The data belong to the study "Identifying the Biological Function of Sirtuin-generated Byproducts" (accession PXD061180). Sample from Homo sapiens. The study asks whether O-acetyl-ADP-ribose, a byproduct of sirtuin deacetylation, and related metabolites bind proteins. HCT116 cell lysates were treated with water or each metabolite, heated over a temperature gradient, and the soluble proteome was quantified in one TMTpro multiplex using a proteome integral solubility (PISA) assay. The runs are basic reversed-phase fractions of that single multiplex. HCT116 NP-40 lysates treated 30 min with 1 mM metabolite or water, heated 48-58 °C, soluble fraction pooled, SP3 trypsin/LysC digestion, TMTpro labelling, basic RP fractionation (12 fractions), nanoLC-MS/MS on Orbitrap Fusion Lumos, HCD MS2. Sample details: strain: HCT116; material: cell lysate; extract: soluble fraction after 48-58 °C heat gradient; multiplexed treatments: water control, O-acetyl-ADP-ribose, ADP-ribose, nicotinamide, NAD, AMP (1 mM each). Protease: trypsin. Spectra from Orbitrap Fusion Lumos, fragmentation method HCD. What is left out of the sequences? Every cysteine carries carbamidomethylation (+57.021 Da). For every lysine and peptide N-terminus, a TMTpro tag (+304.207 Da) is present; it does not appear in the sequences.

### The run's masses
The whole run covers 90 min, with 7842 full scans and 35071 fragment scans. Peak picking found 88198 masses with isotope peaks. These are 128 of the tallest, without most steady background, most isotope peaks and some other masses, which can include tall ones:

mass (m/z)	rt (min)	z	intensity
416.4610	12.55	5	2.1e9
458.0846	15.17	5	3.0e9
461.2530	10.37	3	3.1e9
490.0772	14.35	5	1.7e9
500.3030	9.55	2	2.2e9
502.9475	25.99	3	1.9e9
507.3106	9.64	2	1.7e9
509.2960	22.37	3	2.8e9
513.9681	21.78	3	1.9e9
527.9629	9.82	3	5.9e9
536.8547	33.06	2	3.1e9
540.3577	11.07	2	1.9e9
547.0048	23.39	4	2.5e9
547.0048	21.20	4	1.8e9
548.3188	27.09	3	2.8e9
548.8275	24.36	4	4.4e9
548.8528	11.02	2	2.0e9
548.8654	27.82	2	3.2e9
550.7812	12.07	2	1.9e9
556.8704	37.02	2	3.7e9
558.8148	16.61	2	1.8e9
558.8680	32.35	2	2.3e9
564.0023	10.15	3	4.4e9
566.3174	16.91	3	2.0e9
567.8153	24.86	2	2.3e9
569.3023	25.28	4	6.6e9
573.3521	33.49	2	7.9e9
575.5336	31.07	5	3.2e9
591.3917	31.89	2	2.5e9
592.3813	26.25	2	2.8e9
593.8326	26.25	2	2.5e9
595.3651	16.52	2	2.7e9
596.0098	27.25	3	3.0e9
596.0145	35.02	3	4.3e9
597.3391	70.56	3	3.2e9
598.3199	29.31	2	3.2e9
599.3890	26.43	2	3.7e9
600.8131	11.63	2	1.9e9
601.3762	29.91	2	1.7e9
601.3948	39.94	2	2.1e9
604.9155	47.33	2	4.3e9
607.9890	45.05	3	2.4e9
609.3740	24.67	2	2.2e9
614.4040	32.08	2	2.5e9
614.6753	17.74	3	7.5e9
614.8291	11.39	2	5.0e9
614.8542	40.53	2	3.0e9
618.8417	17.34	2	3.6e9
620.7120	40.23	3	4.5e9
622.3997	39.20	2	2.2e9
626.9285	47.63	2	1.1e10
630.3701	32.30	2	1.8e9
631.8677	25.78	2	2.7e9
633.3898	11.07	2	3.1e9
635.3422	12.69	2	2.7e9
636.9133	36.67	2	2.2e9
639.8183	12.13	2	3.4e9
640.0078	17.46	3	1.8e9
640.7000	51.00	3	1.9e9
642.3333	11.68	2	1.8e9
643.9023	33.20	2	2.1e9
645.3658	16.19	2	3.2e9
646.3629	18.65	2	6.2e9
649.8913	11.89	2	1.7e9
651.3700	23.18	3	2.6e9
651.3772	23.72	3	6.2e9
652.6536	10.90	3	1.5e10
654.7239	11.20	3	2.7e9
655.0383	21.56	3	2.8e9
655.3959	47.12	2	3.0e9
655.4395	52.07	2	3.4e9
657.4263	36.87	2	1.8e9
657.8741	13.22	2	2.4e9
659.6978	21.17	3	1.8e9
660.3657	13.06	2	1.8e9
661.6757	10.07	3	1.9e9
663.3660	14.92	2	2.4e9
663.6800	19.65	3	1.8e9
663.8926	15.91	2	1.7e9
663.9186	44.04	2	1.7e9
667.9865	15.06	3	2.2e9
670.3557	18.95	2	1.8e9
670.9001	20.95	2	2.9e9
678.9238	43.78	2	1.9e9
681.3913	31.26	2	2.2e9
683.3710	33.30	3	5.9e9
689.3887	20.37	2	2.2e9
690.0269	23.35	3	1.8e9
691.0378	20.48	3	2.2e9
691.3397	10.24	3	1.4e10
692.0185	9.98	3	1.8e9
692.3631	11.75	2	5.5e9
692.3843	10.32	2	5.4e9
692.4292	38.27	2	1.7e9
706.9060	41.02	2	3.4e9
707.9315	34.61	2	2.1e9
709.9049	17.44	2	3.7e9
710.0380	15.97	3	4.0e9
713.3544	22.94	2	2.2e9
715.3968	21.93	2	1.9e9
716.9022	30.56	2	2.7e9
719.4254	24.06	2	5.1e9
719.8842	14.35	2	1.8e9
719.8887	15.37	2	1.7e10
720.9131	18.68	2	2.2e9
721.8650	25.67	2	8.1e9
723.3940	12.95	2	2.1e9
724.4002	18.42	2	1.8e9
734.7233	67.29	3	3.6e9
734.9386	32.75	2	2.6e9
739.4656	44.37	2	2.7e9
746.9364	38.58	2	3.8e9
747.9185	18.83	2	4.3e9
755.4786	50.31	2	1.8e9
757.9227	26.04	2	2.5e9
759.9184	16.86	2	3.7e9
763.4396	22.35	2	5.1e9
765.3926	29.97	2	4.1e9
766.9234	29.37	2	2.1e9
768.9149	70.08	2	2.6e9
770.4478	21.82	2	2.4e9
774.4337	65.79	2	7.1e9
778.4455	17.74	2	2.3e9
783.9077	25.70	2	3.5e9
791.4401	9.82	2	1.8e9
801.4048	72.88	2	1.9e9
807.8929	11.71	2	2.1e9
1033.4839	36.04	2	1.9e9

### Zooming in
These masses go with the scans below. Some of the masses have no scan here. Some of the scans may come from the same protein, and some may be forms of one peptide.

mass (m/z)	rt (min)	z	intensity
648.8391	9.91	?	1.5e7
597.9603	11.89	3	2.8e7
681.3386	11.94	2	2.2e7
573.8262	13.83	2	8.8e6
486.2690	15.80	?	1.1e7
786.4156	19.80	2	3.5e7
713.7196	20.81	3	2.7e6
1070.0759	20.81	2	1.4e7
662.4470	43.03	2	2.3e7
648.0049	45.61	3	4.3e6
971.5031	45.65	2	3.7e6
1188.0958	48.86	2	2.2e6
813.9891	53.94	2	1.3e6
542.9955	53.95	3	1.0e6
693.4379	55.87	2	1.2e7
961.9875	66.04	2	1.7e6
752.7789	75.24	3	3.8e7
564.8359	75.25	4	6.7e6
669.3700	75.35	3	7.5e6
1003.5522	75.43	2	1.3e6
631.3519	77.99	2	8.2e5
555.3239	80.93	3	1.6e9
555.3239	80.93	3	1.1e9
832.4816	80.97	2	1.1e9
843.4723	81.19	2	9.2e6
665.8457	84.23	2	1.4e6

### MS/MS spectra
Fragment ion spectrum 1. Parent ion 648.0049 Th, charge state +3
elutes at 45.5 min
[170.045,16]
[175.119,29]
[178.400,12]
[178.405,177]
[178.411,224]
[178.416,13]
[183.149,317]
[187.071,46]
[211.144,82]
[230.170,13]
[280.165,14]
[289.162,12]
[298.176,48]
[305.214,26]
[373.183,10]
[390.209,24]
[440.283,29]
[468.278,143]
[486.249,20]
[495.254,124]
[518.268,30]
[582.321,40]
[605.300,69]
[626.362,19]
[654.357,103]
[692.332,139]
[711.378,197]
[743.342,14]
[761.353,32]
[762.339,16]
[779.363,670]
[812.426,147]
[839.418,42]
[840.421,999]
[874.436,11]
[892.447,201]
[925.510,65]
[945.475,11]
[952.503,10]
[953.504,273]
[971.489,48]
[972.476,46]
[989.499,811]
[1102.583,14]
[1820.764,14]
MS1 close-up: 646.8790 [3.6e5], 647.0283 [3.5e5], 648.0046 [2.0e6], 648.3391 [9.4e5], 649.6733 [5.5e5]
Best hit: YWGEIPISSSQTNR, 0.99
Labelled peaks:
mz,ion
840.421,b4
989.499,y9
779.363,y7
183.149,int(IP-CO)
953.504,b5
892.447,y8
711.378,b3
812.426,a4
468.278,b1
692.332,y6
495.254,y9++
654.357,b2
211.144,int(IP)
605.300,y5
925.510,a5
298.176,int(PIS)
971.489,y9-H2O
187.071,int(GE)
972.476,y9-NH3
761.353,y7-H2O
518.268,y4
175.119,y1
440.283,a1
305.214,whole tag
390.209,y3
486.249,y9-H2O++
626.362,a2
762.339,y7-NH3
280.165,int(PIS-H2O)
1102.583,y10
289.162,y2
874.436,y8-H2O
373.183,y3-NH3

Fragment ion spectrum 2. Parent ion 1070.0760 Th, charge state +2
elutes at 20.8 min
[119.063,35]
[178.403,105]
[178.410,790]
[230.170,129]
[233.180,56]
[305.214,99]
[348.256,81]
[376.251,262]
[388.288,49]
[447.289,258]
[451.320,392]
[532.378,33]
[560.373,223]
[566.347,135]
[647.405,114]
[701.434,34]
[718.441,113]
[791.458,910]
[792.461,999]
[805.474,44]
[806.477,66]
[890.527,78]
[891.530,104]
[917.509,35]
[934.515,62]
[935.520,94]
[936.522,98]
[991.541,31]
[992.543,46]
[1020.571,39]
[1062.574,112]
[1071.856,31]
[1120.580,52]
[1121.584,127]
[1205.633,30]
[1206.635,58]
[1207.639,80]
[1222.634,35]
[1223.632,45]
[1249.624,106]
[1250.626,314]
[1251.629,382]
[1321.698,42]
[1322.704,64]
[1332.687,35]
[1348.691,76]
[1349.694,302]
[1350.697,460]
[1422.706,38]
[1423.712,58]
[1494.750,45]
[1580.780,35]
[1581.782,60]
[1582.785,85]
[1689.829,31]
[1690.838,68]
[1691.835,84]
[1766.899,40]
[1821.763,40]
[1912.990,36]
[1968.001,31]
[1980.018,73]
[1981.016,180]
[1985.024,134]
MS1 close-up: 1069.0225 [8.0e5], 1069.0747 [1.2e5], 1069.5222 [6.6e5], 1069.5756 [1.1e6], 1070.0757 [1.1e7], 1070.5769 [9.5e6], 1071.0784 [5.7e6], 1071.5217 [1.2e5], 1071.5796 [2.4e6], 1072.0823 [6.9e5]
Best hit: AALSASEGEEVPQDK, 0.99
Labelled peaks:
mz,ion
791.458,y4
451.320,y1
376.251,b1
447.289,b2
560.373,b3
566.347,y2
647.405,b4
718.441,b5
1249.624,b10
305.214,whole tag
348.256,a1
890.527,y5
1348.691,b11
934.515,b7
1120.580,b9
805.474,b6
532.378,a3
991.541,b8
1205.633,y8

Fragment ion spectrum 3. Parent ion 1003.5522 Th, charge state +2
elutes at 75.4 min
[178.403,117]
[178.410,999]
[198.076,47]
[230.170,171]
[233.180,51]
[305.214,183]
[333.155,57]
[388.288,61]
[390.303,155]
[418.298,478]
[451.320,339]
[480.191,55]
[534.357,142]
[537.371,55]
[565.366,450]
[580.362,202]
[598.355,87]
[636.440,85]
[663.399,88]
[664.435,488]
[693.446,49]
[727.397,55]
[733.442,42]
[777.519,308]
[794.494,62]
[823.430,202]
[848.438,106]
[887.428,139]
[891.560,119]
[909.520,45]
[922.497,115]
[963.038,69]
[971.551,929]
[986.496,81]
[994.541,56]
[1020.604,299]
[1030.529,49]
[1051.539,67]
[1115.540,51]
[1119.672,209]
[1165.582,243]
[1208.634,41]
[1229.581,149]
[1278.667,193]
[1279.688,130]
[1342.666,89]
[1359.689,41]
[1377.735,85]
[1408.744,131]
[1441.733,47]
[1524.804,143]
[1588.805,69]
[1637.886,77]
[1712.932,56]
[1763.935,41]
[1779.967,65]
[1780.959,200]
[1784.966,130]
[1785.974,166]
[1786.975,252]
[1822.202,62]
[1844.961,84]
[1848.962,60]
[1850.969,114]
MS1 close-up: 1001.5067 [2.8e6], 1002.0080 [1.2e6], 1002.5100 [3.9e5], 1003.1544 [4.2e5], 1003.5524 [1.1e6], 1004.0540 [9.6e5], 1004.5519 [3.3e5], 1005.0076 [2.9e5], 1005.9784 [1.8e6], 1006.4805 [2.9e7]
Best hit: LFVINEVCEM(ox)K, 0.99
Labelled peaks:
mz,ion
971.551,prec-CH4SO++
664.435,b3
418.298,b1
565.366,b2
451.320,y1
777.519,b4
1020.604,b6
1165.582,y7-CH4SO
1119.672,b7
823.430,y4-CH4SO
1278.667,y8-CH4SO
305.214,whole tag
390.303,a1
1229.581,y7
1524.804,y10-CH4SO
534.357,y2-CH4SO
887.428,y4
1408.744,b9
891.560,b5
922.497,y5-CH4SO
1342.666,y8
663.399,y3-CH4SO
598.355,y2
636.440,a3
1377.735,y9-CH4SO
986.496,y5
1588.805,y10
1051.539,y6-CH4SO
994.541,prec-H2O++
537.371,a2
727.397,y3
1115.540,y6
1441.733,y9

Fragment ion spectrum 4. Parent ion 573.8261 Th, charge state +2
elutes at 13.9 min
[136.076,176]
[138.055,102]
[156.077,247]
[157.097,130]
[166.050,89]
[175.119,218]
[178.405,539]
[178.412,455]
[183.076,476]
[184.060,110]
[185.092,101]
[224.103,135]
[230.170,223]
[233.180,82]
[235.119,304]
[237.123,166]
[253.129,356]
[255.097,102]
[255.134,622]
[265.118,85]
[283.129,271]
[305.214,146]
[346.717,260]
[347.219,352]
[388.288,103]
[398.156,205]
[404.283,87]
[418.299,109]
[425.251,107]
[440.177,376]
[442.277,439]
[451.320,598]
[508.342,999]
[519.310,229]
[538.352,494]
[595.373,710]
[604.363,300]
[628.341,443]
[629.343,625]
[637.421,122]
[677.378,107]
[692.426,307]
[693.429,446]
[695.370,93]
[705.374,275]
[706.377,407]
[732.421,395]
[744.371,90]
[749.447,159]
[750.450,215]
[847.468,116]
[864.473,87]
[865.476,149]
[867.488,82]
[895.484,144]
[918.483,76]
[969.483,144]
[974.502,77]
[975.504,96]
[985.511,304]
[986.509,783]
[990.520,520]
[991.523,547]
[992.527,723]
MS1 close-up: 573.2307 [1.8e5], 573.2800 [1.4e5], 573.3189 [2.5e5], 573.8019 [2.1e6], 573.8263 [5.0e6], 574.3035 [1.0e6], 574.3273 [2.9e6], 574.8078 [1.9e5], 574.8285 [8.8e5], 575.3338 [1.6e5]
Best hit: VDGEPLGR, 0.40
Labelled peaks:
mz,ion
628.341,y6
442.277,y4
705.374,b4
519.310,b2
175.119,y1
305.214,whole tag
425.251,y4-NH3
677.378,a4
404.283,b1

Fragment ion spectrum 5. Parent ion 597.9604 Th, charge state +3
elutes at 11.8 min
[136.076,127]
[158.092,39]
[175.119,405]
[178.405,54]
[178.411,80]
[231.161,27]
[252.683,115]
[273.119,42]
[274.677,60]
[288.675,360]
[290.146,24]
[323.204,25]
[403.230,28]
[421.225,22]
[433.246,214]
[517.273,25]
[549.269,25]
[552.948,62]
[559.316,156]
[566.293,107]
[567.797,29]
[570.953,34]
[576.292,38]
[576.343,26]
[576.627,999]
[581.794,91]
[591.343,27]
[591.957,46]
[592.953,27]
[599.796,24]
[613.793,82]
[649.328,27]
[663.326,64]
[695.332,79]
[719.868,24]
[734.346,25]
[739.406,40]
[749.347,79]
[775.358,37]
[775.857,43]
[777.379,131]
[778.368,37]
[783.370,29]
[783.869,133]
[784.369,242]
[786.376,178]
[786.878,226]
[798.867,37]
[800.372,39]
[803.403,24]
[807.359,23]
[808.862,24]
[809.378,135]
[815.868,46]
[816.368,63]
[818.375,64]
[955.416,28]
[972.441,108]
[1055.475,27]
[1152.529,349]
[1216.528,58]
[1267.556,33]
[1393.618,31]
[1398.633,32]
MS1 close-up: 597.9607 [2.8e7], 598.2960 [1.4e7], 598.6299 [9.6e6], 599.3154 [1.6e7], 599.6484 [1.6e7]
Best hit: RDPM(ox)YNEYLDR, 0.99
Labelled peaks:
mz,ion
576.627,prec-CH4SO+++
175.119,y1
288.675,b2++
1152.529,y9-CH4SO
559.316,b2-NH3
809.378,y6
136.076,Imm-Y
972.441,y7
566.293,y4
613.793,b7++
695.332,y5
1216.528,y9
591.957,prec-H2O+++
273.119,y2-NH3
800.372,b10-H2O++
158.092,y1-NH3
1267.556,y10-CH4SO
403.230,y3
955.416,y7-NH3
231.161,b1++
1055.475,y8-CH4SO
576.343,b2
549.269,b6++
290.146,y2
803.403,b4-NH3

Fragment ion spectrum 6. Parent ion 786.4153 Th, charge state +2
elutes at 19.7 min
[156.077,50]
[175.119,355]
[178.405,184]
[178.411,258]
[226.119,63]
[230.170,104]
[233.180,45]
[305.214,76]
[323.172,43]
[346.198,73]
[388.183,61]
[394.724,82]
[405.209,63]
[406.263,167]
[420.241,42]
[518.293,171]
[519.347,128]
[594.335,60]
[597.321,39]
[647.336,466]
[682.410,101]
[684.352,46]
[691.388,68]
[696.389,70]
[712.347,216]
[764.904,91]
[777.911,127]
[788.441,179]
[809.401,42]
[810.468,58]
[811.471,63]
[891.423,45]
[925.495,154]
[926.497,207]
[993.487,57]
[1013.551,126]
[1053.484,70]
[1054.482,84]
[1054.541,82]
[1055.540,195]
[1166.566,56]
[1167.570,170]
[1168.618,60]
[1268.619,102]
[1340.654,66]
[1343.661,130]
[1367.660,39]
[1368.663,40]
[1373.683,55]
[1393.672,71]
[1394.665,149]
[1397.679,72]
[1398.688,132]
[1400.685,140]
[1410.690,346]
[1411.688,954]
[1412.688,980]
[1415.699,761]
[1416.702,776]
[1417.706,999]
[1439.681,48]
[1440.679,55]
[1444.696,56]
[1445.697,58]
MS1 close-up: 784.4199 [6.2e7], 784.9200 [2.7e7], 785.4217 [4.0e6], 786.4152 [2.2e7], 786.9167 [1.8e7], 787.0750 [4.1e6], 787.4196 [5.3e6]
Best hit: TLYQDEITER, 0.99
Labelled peaks:
mz,ion
647.336,y5
175.119,y1
518.293,y4
406.263,b1
925.495,b5
519.347,b2
682.410,b3
1054.482,y8 iso1
1054.541,b6
305.214,whole tag
1053.484,y8
405.209,y3
388.183,y3-NH3
810.468,b4
1166.566,y9

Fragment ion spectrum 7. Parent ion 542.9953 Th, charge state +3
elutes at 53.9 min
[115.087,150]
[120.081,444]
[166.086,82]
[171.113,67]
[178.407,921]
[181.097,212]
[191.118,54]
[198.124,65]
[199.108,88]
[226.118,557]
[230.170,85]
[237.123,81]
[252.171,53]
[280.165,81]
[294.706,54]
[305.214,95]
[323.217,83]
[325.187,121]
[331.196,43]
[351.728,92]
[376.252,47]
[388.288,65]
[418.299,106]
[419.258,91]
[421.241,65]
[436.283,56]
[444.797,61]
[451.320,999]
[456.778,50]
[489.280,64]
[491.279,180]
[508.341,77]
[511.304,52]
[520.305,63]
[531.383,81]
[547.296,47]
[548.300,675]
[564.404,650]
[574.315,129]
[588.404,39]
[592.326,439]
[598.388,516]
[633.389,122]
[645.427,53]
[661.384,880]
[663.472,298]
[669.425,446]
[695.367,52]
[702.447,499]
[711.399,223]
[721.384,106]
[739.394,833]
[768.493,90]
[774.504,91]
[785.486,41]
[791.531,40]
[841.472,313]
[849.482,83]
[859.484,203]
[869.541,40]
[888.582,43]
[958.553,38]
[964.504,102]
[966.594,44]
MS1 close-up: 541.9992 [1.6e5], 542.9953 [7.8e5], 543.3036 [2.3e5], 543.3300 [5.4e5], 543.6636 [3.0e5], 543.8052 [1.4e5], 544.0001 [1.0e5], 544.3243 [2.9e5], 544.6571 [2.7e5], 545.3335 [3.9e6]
Best hit: NELPTVAFK, 0.99
Labelled peaks:
mz,ion
451.320,y1
661.384,b3
548.300,b2
598.388,y2
669.425,y3
120.081,Imm-F
841.472,b5-H2O
859.484,b5
633.389,a3
305.214,whole tag
419.258,b1
768.493,y4
520.305,a2
966.594,y6
869.541,y5
958.553,b6

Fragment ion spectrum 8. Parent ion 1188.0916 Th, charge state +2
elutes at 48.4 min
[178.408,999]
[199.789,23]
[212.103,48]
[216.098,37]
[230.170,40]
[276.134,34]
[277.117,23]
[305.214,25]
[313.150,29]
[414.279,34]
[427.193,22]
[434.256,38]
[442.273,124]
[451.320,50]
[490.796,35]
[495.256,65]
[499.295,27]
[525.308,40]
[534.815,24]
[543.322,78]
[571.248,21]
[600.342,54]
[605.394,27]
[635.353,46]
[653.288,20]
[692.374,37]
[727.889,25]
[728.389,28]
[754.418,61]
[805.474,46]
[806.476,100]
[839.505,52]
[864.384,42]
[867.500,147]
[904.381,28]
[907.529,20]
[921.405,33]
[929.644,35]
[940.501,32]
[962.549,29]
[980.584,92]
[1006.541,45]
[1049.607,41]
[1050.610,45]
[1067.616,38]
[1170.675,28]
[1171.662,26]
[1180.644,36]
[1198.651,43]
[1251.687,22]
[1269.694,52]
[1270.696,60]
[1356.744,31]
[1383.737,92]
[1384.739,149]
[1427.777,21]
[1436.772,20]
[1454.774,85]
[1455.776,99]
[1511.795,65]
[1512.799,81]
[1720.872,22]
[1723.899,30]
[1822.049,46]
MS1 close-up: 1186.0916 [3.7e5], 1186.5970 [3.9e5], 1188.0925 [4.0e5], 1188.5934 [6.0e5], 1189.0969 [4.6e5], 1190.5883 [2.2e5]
Best hit: HTGPGILSMANAGPNTNGSQF, 0.99
Labelled peaks:
mz,ion
1384.739,b11 iso1
867.500,b6
442.273,b1
1455.776,b12 iso1
1383.737,b11
980.584,b7
1454.774,b12
1512.799,b13 iso1
543.322,b2
1511.795,b13
754.418,b5
1270.696,b10 iso1
600.342,b3
1269.694,b10
839.505,a6
212.103,int(GPG)
635.353,b10++
1050.610,b8-H2O iso1
1198.651,b9
864.384,y8
1049.607,b8-H2O
525.308,b2-H2O
1067.616,b8
692.374,b11++
1180.644,b9-H2O
414.279,a1
276.134,y2-H2O
921.405,y9
313.150,int(PNT)
728.389,b12++ iso1
904.381,y9-NH3
727.889,b12++
305.214,whole tag
277.117,y2-NH3
427.193,int(PNTN)
1251.687,b10-H2O
571.248,int(PNTNGS)
653.288,y6
1436.772,b12-H2O

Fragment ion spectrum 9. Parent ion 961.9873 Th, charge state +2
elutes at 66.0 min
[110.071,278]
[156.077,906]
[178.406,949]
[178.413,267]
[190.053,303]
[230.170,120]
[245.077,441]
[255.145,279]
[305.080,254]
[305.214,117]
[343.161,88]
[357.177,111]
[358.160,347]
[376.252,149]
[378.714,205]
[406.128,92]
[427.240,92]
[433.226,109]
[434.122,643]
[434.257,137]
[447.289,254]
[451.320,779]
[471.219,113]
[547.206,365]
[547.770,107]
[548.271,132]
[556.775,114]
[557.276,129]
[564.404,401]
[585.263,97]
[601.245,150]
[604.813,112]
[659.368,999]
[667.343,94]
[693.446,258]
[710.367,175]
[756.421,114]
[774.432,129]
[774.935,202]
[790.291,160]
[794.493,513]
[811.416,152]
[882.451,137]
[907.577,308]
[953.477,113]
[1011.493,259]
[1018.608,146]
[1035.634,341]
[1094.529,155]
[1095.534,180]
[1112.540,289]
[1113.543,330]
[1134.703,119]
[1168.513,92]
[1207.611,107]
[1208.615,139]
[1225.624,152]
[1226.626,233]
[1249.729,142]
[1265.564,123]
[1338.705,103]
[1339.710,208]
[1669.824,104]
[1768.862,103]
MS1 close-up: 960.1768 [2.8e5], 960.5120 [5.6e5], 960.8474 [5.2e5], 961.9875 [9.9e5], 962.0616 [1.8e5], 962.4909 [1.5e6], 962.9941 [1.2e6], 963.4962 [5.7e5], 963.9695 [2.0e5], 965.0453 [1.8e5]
Best hit: EFETAETLLNSEVH, 0.99
Labelled peaks:
mz,ion
156.077,y1
1113.543,b7 iso1
1112.540,b7
255.145,y2
110.071,Imm-H
1011.493,b6
1095.534,y10-NH3
710.367,b3
1094.529,b7-H2O
1225.624,b8
811.416,b4
1208.615,b8-H2O iso1
434.257,b1
882.451,b5
548.271,y10-NH3++
305.214,whole tag
471.219,y4
953.477,prec-NH3++
1207.611,b8-H2O
1338.705,b9
585.263,y5

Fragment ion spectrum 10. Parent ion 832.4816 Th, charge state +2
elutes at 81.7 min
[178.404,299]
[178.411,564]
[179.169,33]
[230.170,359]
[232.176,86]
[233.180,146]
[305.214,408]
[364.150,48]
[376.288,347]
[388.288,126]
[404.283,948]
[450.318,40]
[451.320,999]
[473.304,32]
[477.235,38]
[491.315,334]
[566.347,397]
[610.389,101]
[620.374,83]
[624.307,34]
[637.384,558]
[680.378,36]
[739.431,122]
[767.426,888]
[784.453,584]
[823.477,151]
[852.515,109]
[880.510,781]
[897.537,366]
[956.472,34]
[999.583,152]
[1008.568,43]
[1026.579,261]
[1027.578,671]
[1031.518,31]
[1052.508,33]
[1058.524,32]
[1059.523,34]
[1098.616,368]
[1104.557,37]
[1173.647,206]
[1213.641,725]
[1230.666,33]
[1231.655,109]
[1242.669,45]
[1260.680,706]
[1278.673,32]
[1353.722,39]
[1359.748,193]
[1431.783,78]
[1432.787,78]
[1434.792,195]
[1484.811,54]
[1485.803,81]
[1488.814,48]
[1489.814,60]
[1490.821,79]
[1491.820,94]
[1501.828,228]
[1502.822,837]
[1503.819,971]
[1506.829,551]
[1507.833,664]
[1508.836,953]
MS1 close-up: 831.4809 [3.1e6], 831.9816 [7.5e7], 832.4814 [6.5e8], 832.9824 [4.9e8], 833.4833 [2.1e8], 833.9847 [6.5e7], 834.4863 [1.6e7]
Best hit: VSFELFADK, 0.99
Labelled peaks:
mz,ion
451.320,y1
404.283,b1
767.426,b4
880.510,b5
1213.641,b8
1260.680,y8
1027.578,b6
784.453,y4
637.384,y3
305.214,whole tag
566.347,y2
1098.616,b7
897.537,y5
376.288,a1
491.315,b2
1026.579,y6
1173.647,y7
999.583,a6
823.477,prec-H2O++
739.431,a4
852.515,a5
610.389,a3
620.374,b3-H2O
364.150,int(SFE)
1242.669,y8-H2O
1008.568,y6-H2O
477.235,int(SFEL)
473.304,b2-H2O

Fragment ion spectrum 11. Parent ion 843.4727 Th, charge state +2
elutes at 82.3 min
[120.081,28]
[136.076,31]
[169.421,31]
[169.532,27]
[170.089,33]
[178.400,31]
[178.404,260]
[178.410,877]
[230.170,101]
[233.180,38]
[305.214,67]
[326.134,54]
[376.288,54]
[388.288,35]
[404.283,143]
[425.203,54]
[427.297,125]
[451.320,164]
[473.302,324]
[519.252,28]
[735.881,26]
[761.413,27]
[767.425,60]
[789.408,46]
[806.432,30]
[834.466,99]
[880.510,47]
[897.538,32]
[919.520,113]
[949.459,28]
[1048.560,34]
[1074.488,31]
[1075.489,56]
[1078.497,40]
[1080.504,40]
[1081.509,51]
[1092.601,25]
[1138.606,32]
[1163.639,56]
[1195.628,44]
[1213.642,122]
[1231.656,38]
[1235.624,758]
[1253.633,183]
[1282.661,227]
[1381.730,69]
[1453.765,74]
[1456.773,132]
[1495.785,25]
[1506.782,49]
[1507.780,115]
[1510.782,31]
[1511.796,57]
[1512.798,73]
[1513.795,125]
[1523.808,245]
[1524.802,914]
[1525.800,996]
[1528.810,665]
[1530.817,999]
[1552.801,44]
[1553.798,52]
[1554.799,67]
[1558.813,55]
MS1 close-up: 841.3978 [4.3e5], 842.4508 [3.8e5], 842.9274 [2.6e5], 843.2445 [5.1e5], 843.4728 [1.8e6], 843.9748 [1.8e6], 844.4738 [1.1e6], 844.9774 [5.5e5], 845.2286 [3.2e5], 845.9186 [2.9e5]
Against scan 10, the neutral mass is about 21.98 Da heavier. The peaks in common include that scan's b1, b4, b5 and y1. Moved by the same mass: that scan's b8 to 1235.624, y4 to 806.432, y5 to 919.520, y6 to 1048.560, y7 to 1195.628.
Best hit: VSFELFADK, carrying a sodium ion in place of a proton (+21.982 Da) at an undetermined site, 0.90
Labelled peaks:
mz,ion
1235.624,b8
473.302,b2-H2O
1282.661,y8
451.320,y1
404.283,b1
919.520,y5
834.466,prec-H2O++
305.214,whole tag
767.425,b4
376.288,a1
880.510,b5
789.408,y4-NH3
1195.628,y7
1048.560,y6
806.432,y4
120.081,Imm-F

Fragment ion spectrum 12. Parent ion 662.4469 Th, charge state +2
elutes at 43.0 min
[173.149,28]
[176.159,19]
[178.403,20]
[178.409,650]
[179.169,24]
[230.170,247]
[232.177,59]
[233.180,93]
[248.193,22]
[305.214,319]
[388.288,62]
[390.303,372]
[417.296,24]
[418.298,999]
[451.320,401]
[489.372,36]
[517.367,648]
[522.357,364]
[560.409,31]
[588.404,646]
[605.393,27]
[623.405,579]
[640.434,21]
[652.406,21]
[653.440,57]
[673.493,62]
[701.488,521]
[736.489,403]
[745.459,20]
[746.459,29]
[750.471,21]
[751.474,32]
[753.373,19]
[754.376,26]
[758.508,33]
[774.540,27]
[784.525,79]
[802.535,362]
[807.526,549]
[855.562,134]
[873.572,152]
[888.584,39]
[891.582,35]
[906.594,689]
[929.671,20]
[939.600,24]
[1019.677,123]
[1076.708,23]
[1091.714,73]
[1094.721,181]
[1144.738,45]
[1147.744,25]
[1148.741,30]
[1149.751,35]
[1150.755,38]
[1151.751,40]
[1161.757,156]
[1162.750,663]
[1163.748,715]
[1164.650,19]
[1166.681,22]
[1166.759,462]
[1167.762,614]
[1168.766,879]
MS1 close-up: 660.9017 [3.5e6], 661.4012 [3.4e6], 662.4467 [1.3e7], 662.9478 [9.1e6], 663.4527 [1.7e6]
Best hit: IVALTAK, 0.99
Labelled peaks:
mz,ion
418.298,b1
906.594,y6
517.367,b2
588.404,b3
623.405,y3
807.526,y5
701.488,b4
736.489,y4
451.320,y1
390.303,a1
522.357,y2
802.535,b5
305.214,whole tag
873.572,b6
855.562,b6-H2O
784.525,b5-H2O
673.493,a4
653.440,prec-H2O++
888.584,y6-H2O
489.372,a2
560.409,a3
774.540,a5
605.393,y3-H2O

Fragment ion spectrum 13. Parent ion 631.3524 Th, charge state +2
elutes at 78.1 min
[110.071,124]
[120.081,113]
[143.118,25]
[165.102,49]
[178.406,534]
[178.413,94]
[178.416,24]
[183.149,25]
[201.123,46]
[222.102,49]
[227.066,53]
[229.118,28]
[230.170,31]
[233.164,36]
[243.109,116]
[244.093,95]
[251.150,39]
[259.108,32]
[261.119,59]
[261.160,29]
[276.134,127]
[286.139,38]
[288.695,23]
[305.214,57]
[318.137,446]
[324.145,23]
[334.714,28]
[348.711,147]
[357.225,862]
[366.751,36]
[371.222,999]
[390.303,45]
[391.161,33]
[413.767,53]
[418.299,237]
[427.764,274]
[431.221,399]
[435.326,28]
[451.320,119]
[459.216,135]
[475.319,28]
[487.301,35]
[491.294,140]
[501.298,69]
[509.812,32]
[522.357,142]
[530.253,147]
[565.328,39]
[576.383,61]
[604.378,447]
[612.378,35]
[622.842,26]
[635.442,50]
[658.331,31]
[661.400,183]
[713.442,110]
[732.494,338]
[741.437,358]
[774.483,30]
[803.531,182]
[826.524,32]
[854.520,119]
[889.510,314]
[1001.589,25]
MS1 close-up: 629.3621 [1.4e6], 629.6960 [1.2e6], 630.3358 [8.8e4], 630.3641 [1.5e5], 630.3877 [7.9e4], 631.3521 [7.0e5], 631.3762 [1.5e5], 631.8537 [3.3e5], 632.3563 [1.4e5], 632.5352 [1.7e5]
Best hit: LWHLFQN, 0.98
Labelled peaks:
mz,ion
604.378,b2
741.437,b3
427.764,b4++
418.299,b1
110.071,Imm-H
854.520,b4
243.109,y2-H2O
120.081,Imm-F
713.442,a3
244.093,y2-NH3
501.298,b5++
576.383,a2
261.119,y2
305.214,whole tag
390.303,a1
565.328,b6++
391.161,y3-NH3
826.524,a4
658.331,y5
622.842,prec-NH3++
1001.589,b5

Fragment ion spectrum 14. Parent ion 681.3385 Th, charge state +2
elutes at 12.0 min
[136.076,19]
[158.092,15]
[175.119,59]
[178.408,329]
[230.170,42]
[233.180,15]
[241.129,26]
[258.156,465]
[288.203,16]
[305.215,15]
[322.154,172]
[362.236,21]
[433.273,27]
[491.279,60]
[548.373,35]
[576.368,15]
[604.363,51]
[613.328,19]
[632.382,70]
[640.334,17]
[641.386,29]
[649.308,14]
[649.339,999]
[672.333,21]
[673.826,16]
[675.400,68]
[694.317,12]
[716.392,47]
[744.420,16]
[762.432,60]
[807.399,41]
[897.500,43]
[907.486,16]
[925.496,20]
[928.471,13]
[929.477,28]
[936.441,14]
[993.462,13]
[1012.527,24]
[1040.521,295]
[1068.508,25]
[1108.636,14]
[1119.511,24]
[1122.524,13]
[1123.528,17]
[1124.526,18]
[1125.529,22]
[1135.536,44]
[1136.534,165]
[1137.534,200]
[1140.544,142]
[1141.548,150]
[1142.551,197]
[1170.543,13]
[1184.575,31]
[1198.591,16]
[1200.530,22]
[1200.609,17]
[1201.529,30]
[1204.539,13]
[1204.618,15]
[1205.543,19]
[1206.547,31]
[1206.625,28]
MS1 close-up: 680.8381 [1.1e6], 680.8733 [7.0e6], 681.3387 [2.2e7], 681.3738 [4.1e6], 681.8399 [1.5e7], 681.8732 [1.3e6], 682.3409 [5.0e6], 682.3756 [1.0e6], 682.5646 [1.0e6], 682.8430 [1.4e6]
Best hit: GELASYDM(ox)R, 0.99
Labelled peaks:
mz,ion
649.339,prec-CH4SO++
258.156,y2-CH4SO
1040.521,b7
322.154,y2
675.400,b4
762.432,b5
491.279,b2
175.119,y1
604.363,b3
897.500,a6
807.399,y7-CH4SO
1012.527,a7
362.236,b1
672.333,prec-H2O++
925.496,b6
136.076,Imm-Y
907.486,b6-H2O
744.420,b5-H2O
305.215,whole tag
158.092,y1-NH3
576.368,a3
936.441,y8-CH4SO
694.317,y6-CH4SO

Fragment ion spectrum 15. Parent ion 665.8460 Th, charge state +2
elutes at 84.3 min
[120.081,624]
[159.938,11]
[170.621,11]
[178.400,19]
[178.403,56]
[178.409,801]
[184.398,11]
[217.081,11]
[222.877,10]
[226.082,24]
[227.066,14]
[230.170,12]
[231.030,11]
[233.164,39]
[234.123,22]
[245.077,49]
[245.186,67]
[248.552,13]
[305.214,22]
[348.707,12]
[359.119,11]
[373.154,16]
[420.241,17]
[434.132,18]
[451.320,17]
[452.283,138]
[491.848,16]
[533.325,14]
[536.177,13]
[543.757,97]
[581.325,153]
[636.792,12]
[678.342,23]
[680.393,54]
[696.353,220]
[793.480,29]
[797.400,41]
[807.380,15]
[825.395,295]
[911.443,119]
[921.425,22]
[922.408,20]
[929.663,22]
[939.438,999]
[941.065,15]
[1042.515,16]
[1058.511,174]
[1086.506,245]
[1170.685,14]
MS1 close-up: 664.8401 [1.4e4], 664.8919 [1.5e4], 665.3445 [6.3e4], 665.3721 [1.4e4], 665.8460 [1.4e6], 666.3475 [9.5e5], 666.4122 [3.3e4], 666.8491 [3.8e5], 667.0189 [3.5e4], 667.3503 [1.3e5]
Best hit: FEDENFIL, 0.99
Labelled peaks:
mz,ion
939.438,b5
120.081,Imm-F
825.395,b4
1086.506,b6
696.353,b3
1058.511,a6
581.325,b2
452.283,b1
911.443,a5
245.186,y2
245.077,int(ED)
797.400,a4
678.342,b3-H2O
921.425,b5-H2O
305.214,whole tag
922.408,b5-NH3
807.380,b4-H2O
227.066,int(ED-H2O)
359.119,int(DEN)
217.081,int(ED-CO)

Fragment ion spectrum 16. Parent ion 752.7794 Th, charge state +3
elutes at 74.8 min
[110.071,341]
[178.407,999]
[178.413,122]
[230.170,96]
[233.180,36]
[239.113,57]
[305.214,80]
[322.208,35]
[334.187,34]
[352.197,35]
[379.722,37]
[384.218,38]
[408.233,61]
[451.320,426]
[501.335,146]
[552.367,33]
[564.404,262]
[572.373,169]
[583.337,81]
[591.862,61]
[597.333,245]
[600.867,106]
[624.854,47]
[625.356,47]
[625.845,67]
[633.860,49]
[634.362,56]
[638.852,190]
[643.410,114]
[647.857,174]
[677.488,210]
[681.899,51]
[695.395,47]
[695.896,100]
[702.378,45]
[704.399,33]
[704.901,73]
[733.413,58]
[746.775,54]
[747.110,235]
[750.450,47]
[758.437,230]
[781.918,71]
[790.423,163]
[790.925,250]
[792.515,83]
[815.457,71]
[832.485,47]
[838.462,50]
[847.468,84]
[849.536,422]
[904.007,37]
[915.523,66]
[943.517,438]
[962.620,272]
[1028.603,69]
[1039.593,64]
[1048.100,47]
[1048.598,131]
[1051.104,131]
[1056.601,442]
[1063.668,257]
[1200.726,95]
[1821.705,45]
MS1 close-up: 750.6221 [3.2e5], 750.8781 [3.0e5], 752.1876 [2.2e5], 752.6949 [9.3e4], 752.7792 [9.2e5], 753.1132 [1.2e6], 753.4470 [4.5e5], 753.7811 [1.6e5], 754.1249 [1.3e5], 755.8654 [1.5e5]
Best hit: PVAADGQLHTLGDLLK, 0.99
Labelled peaks:
mz,ion
1056.601,b8
943.517,b7
451.320,y1
849.536,y5
110.071,Imm-H
962.620,y6
564.404,y2
1063.668,y7
790.925,b13++ iso1
597.333,b9++
747.110,prec-NH3+++
758.437,b5
677.488,y3
638.852,b10-H2O++
647.857,b10++
572.373,b3
790.423,b13++
501.335,b2
643.410,b4
600.867,y8++
1200.726,y8
792.515,y4
305.214,whole tag
815.457,b6
1028.603,a8
915.523,a7
591.862,y8-H2O++
239.113,int(HT)
746.775,prec-H2O+++
695.395,b11-H2O++
352.197,int(LHT)
334.187,int(LHT-H2O)
704.399,b11++

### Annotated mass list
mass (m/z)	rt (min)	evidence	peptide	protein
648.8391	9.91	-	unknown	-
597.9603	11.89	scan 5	RDPM(ox)YNEYLDR	GET4
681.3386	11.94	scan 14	GELASYDM(ox)R	IDH3B
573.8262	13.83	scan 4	VDGEPLGR (only a guess)	PPIA, if the peptide is right
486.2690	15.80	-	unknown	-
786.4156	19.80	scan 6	TLYQDEITER	ATG5
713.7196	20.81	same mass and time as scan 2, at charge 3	AALSASEGEEVPQDK	AIFM1
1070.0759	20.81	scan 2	AALSASEGEEVPQDK	AIFM1
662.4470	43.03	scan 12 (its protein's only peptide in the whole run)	IVALTAK	PSMC3IP (rests on one peptide)
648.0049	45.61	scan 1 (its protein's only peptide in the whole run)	YWGEIPISSSQTNR	SUPT7L (rests on one peptide)
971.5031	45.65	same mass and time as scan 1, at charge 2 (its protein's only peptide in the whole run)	YWGEIPISSSQTNR	SUPT7L (rests on one peptide)
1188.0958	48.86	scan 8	HTGPGILSMANAGPNTNGSQF	PPIA
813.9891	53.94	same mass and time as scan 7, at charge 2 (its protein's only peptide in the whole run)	NELPTVAFK	GNL3L (rests on one peptide)
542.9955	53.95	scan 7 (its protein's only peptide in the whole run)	NELPTVAFK	GNL3L (rests on one peptide)
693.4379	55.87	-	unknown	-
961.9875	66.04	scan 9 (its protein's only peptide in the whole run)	EFETAETLLNSEVH	POLR2D (rests on one peptide)
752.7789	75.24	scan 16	PVAADGQLHTLGDLLK	ATG5
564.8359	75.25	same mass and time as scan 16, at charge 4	PVAADGQLHTLGDLLK	ATG5
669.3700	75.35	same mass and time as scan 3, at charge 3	LFVINEVCEM(ox)K	BRIX1
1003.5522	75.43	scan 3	LFVINEVCEM(ox)K	BRIX1
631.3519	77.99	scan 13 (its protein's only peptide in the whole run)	LWHLFQN	HAPSTR1 (rests on one peptide)
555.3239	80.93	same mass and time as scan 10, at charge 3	VSFELFADK	PPIA
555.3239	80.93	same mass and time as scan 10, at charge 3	VSFELFADK	PPIA
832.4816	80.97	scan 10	VSFELFADK	PPIA
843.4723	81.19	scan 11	VSFELFADK with a sodium ion in place of a proton (+21.982 Da) (unlocalised)	PPIA
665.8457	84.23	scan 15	FEDENFIL	PPIA

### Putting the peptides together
- Scans 6 and 16: 2 peptides of Autophagy protein 5 (ATG5, Q9H1Y0). These scans cover residues 21-30 and 205-220 of its 275 residues.
- Scans 8, 10, 11 and 15: 3 peptides of Peptidyl-prolyl cis-trans isomerase A (PPIA, P62937). These scans cover residues 20-28, 83-90 and 92-112 of its 165 residues. Scan 4 may belong here too.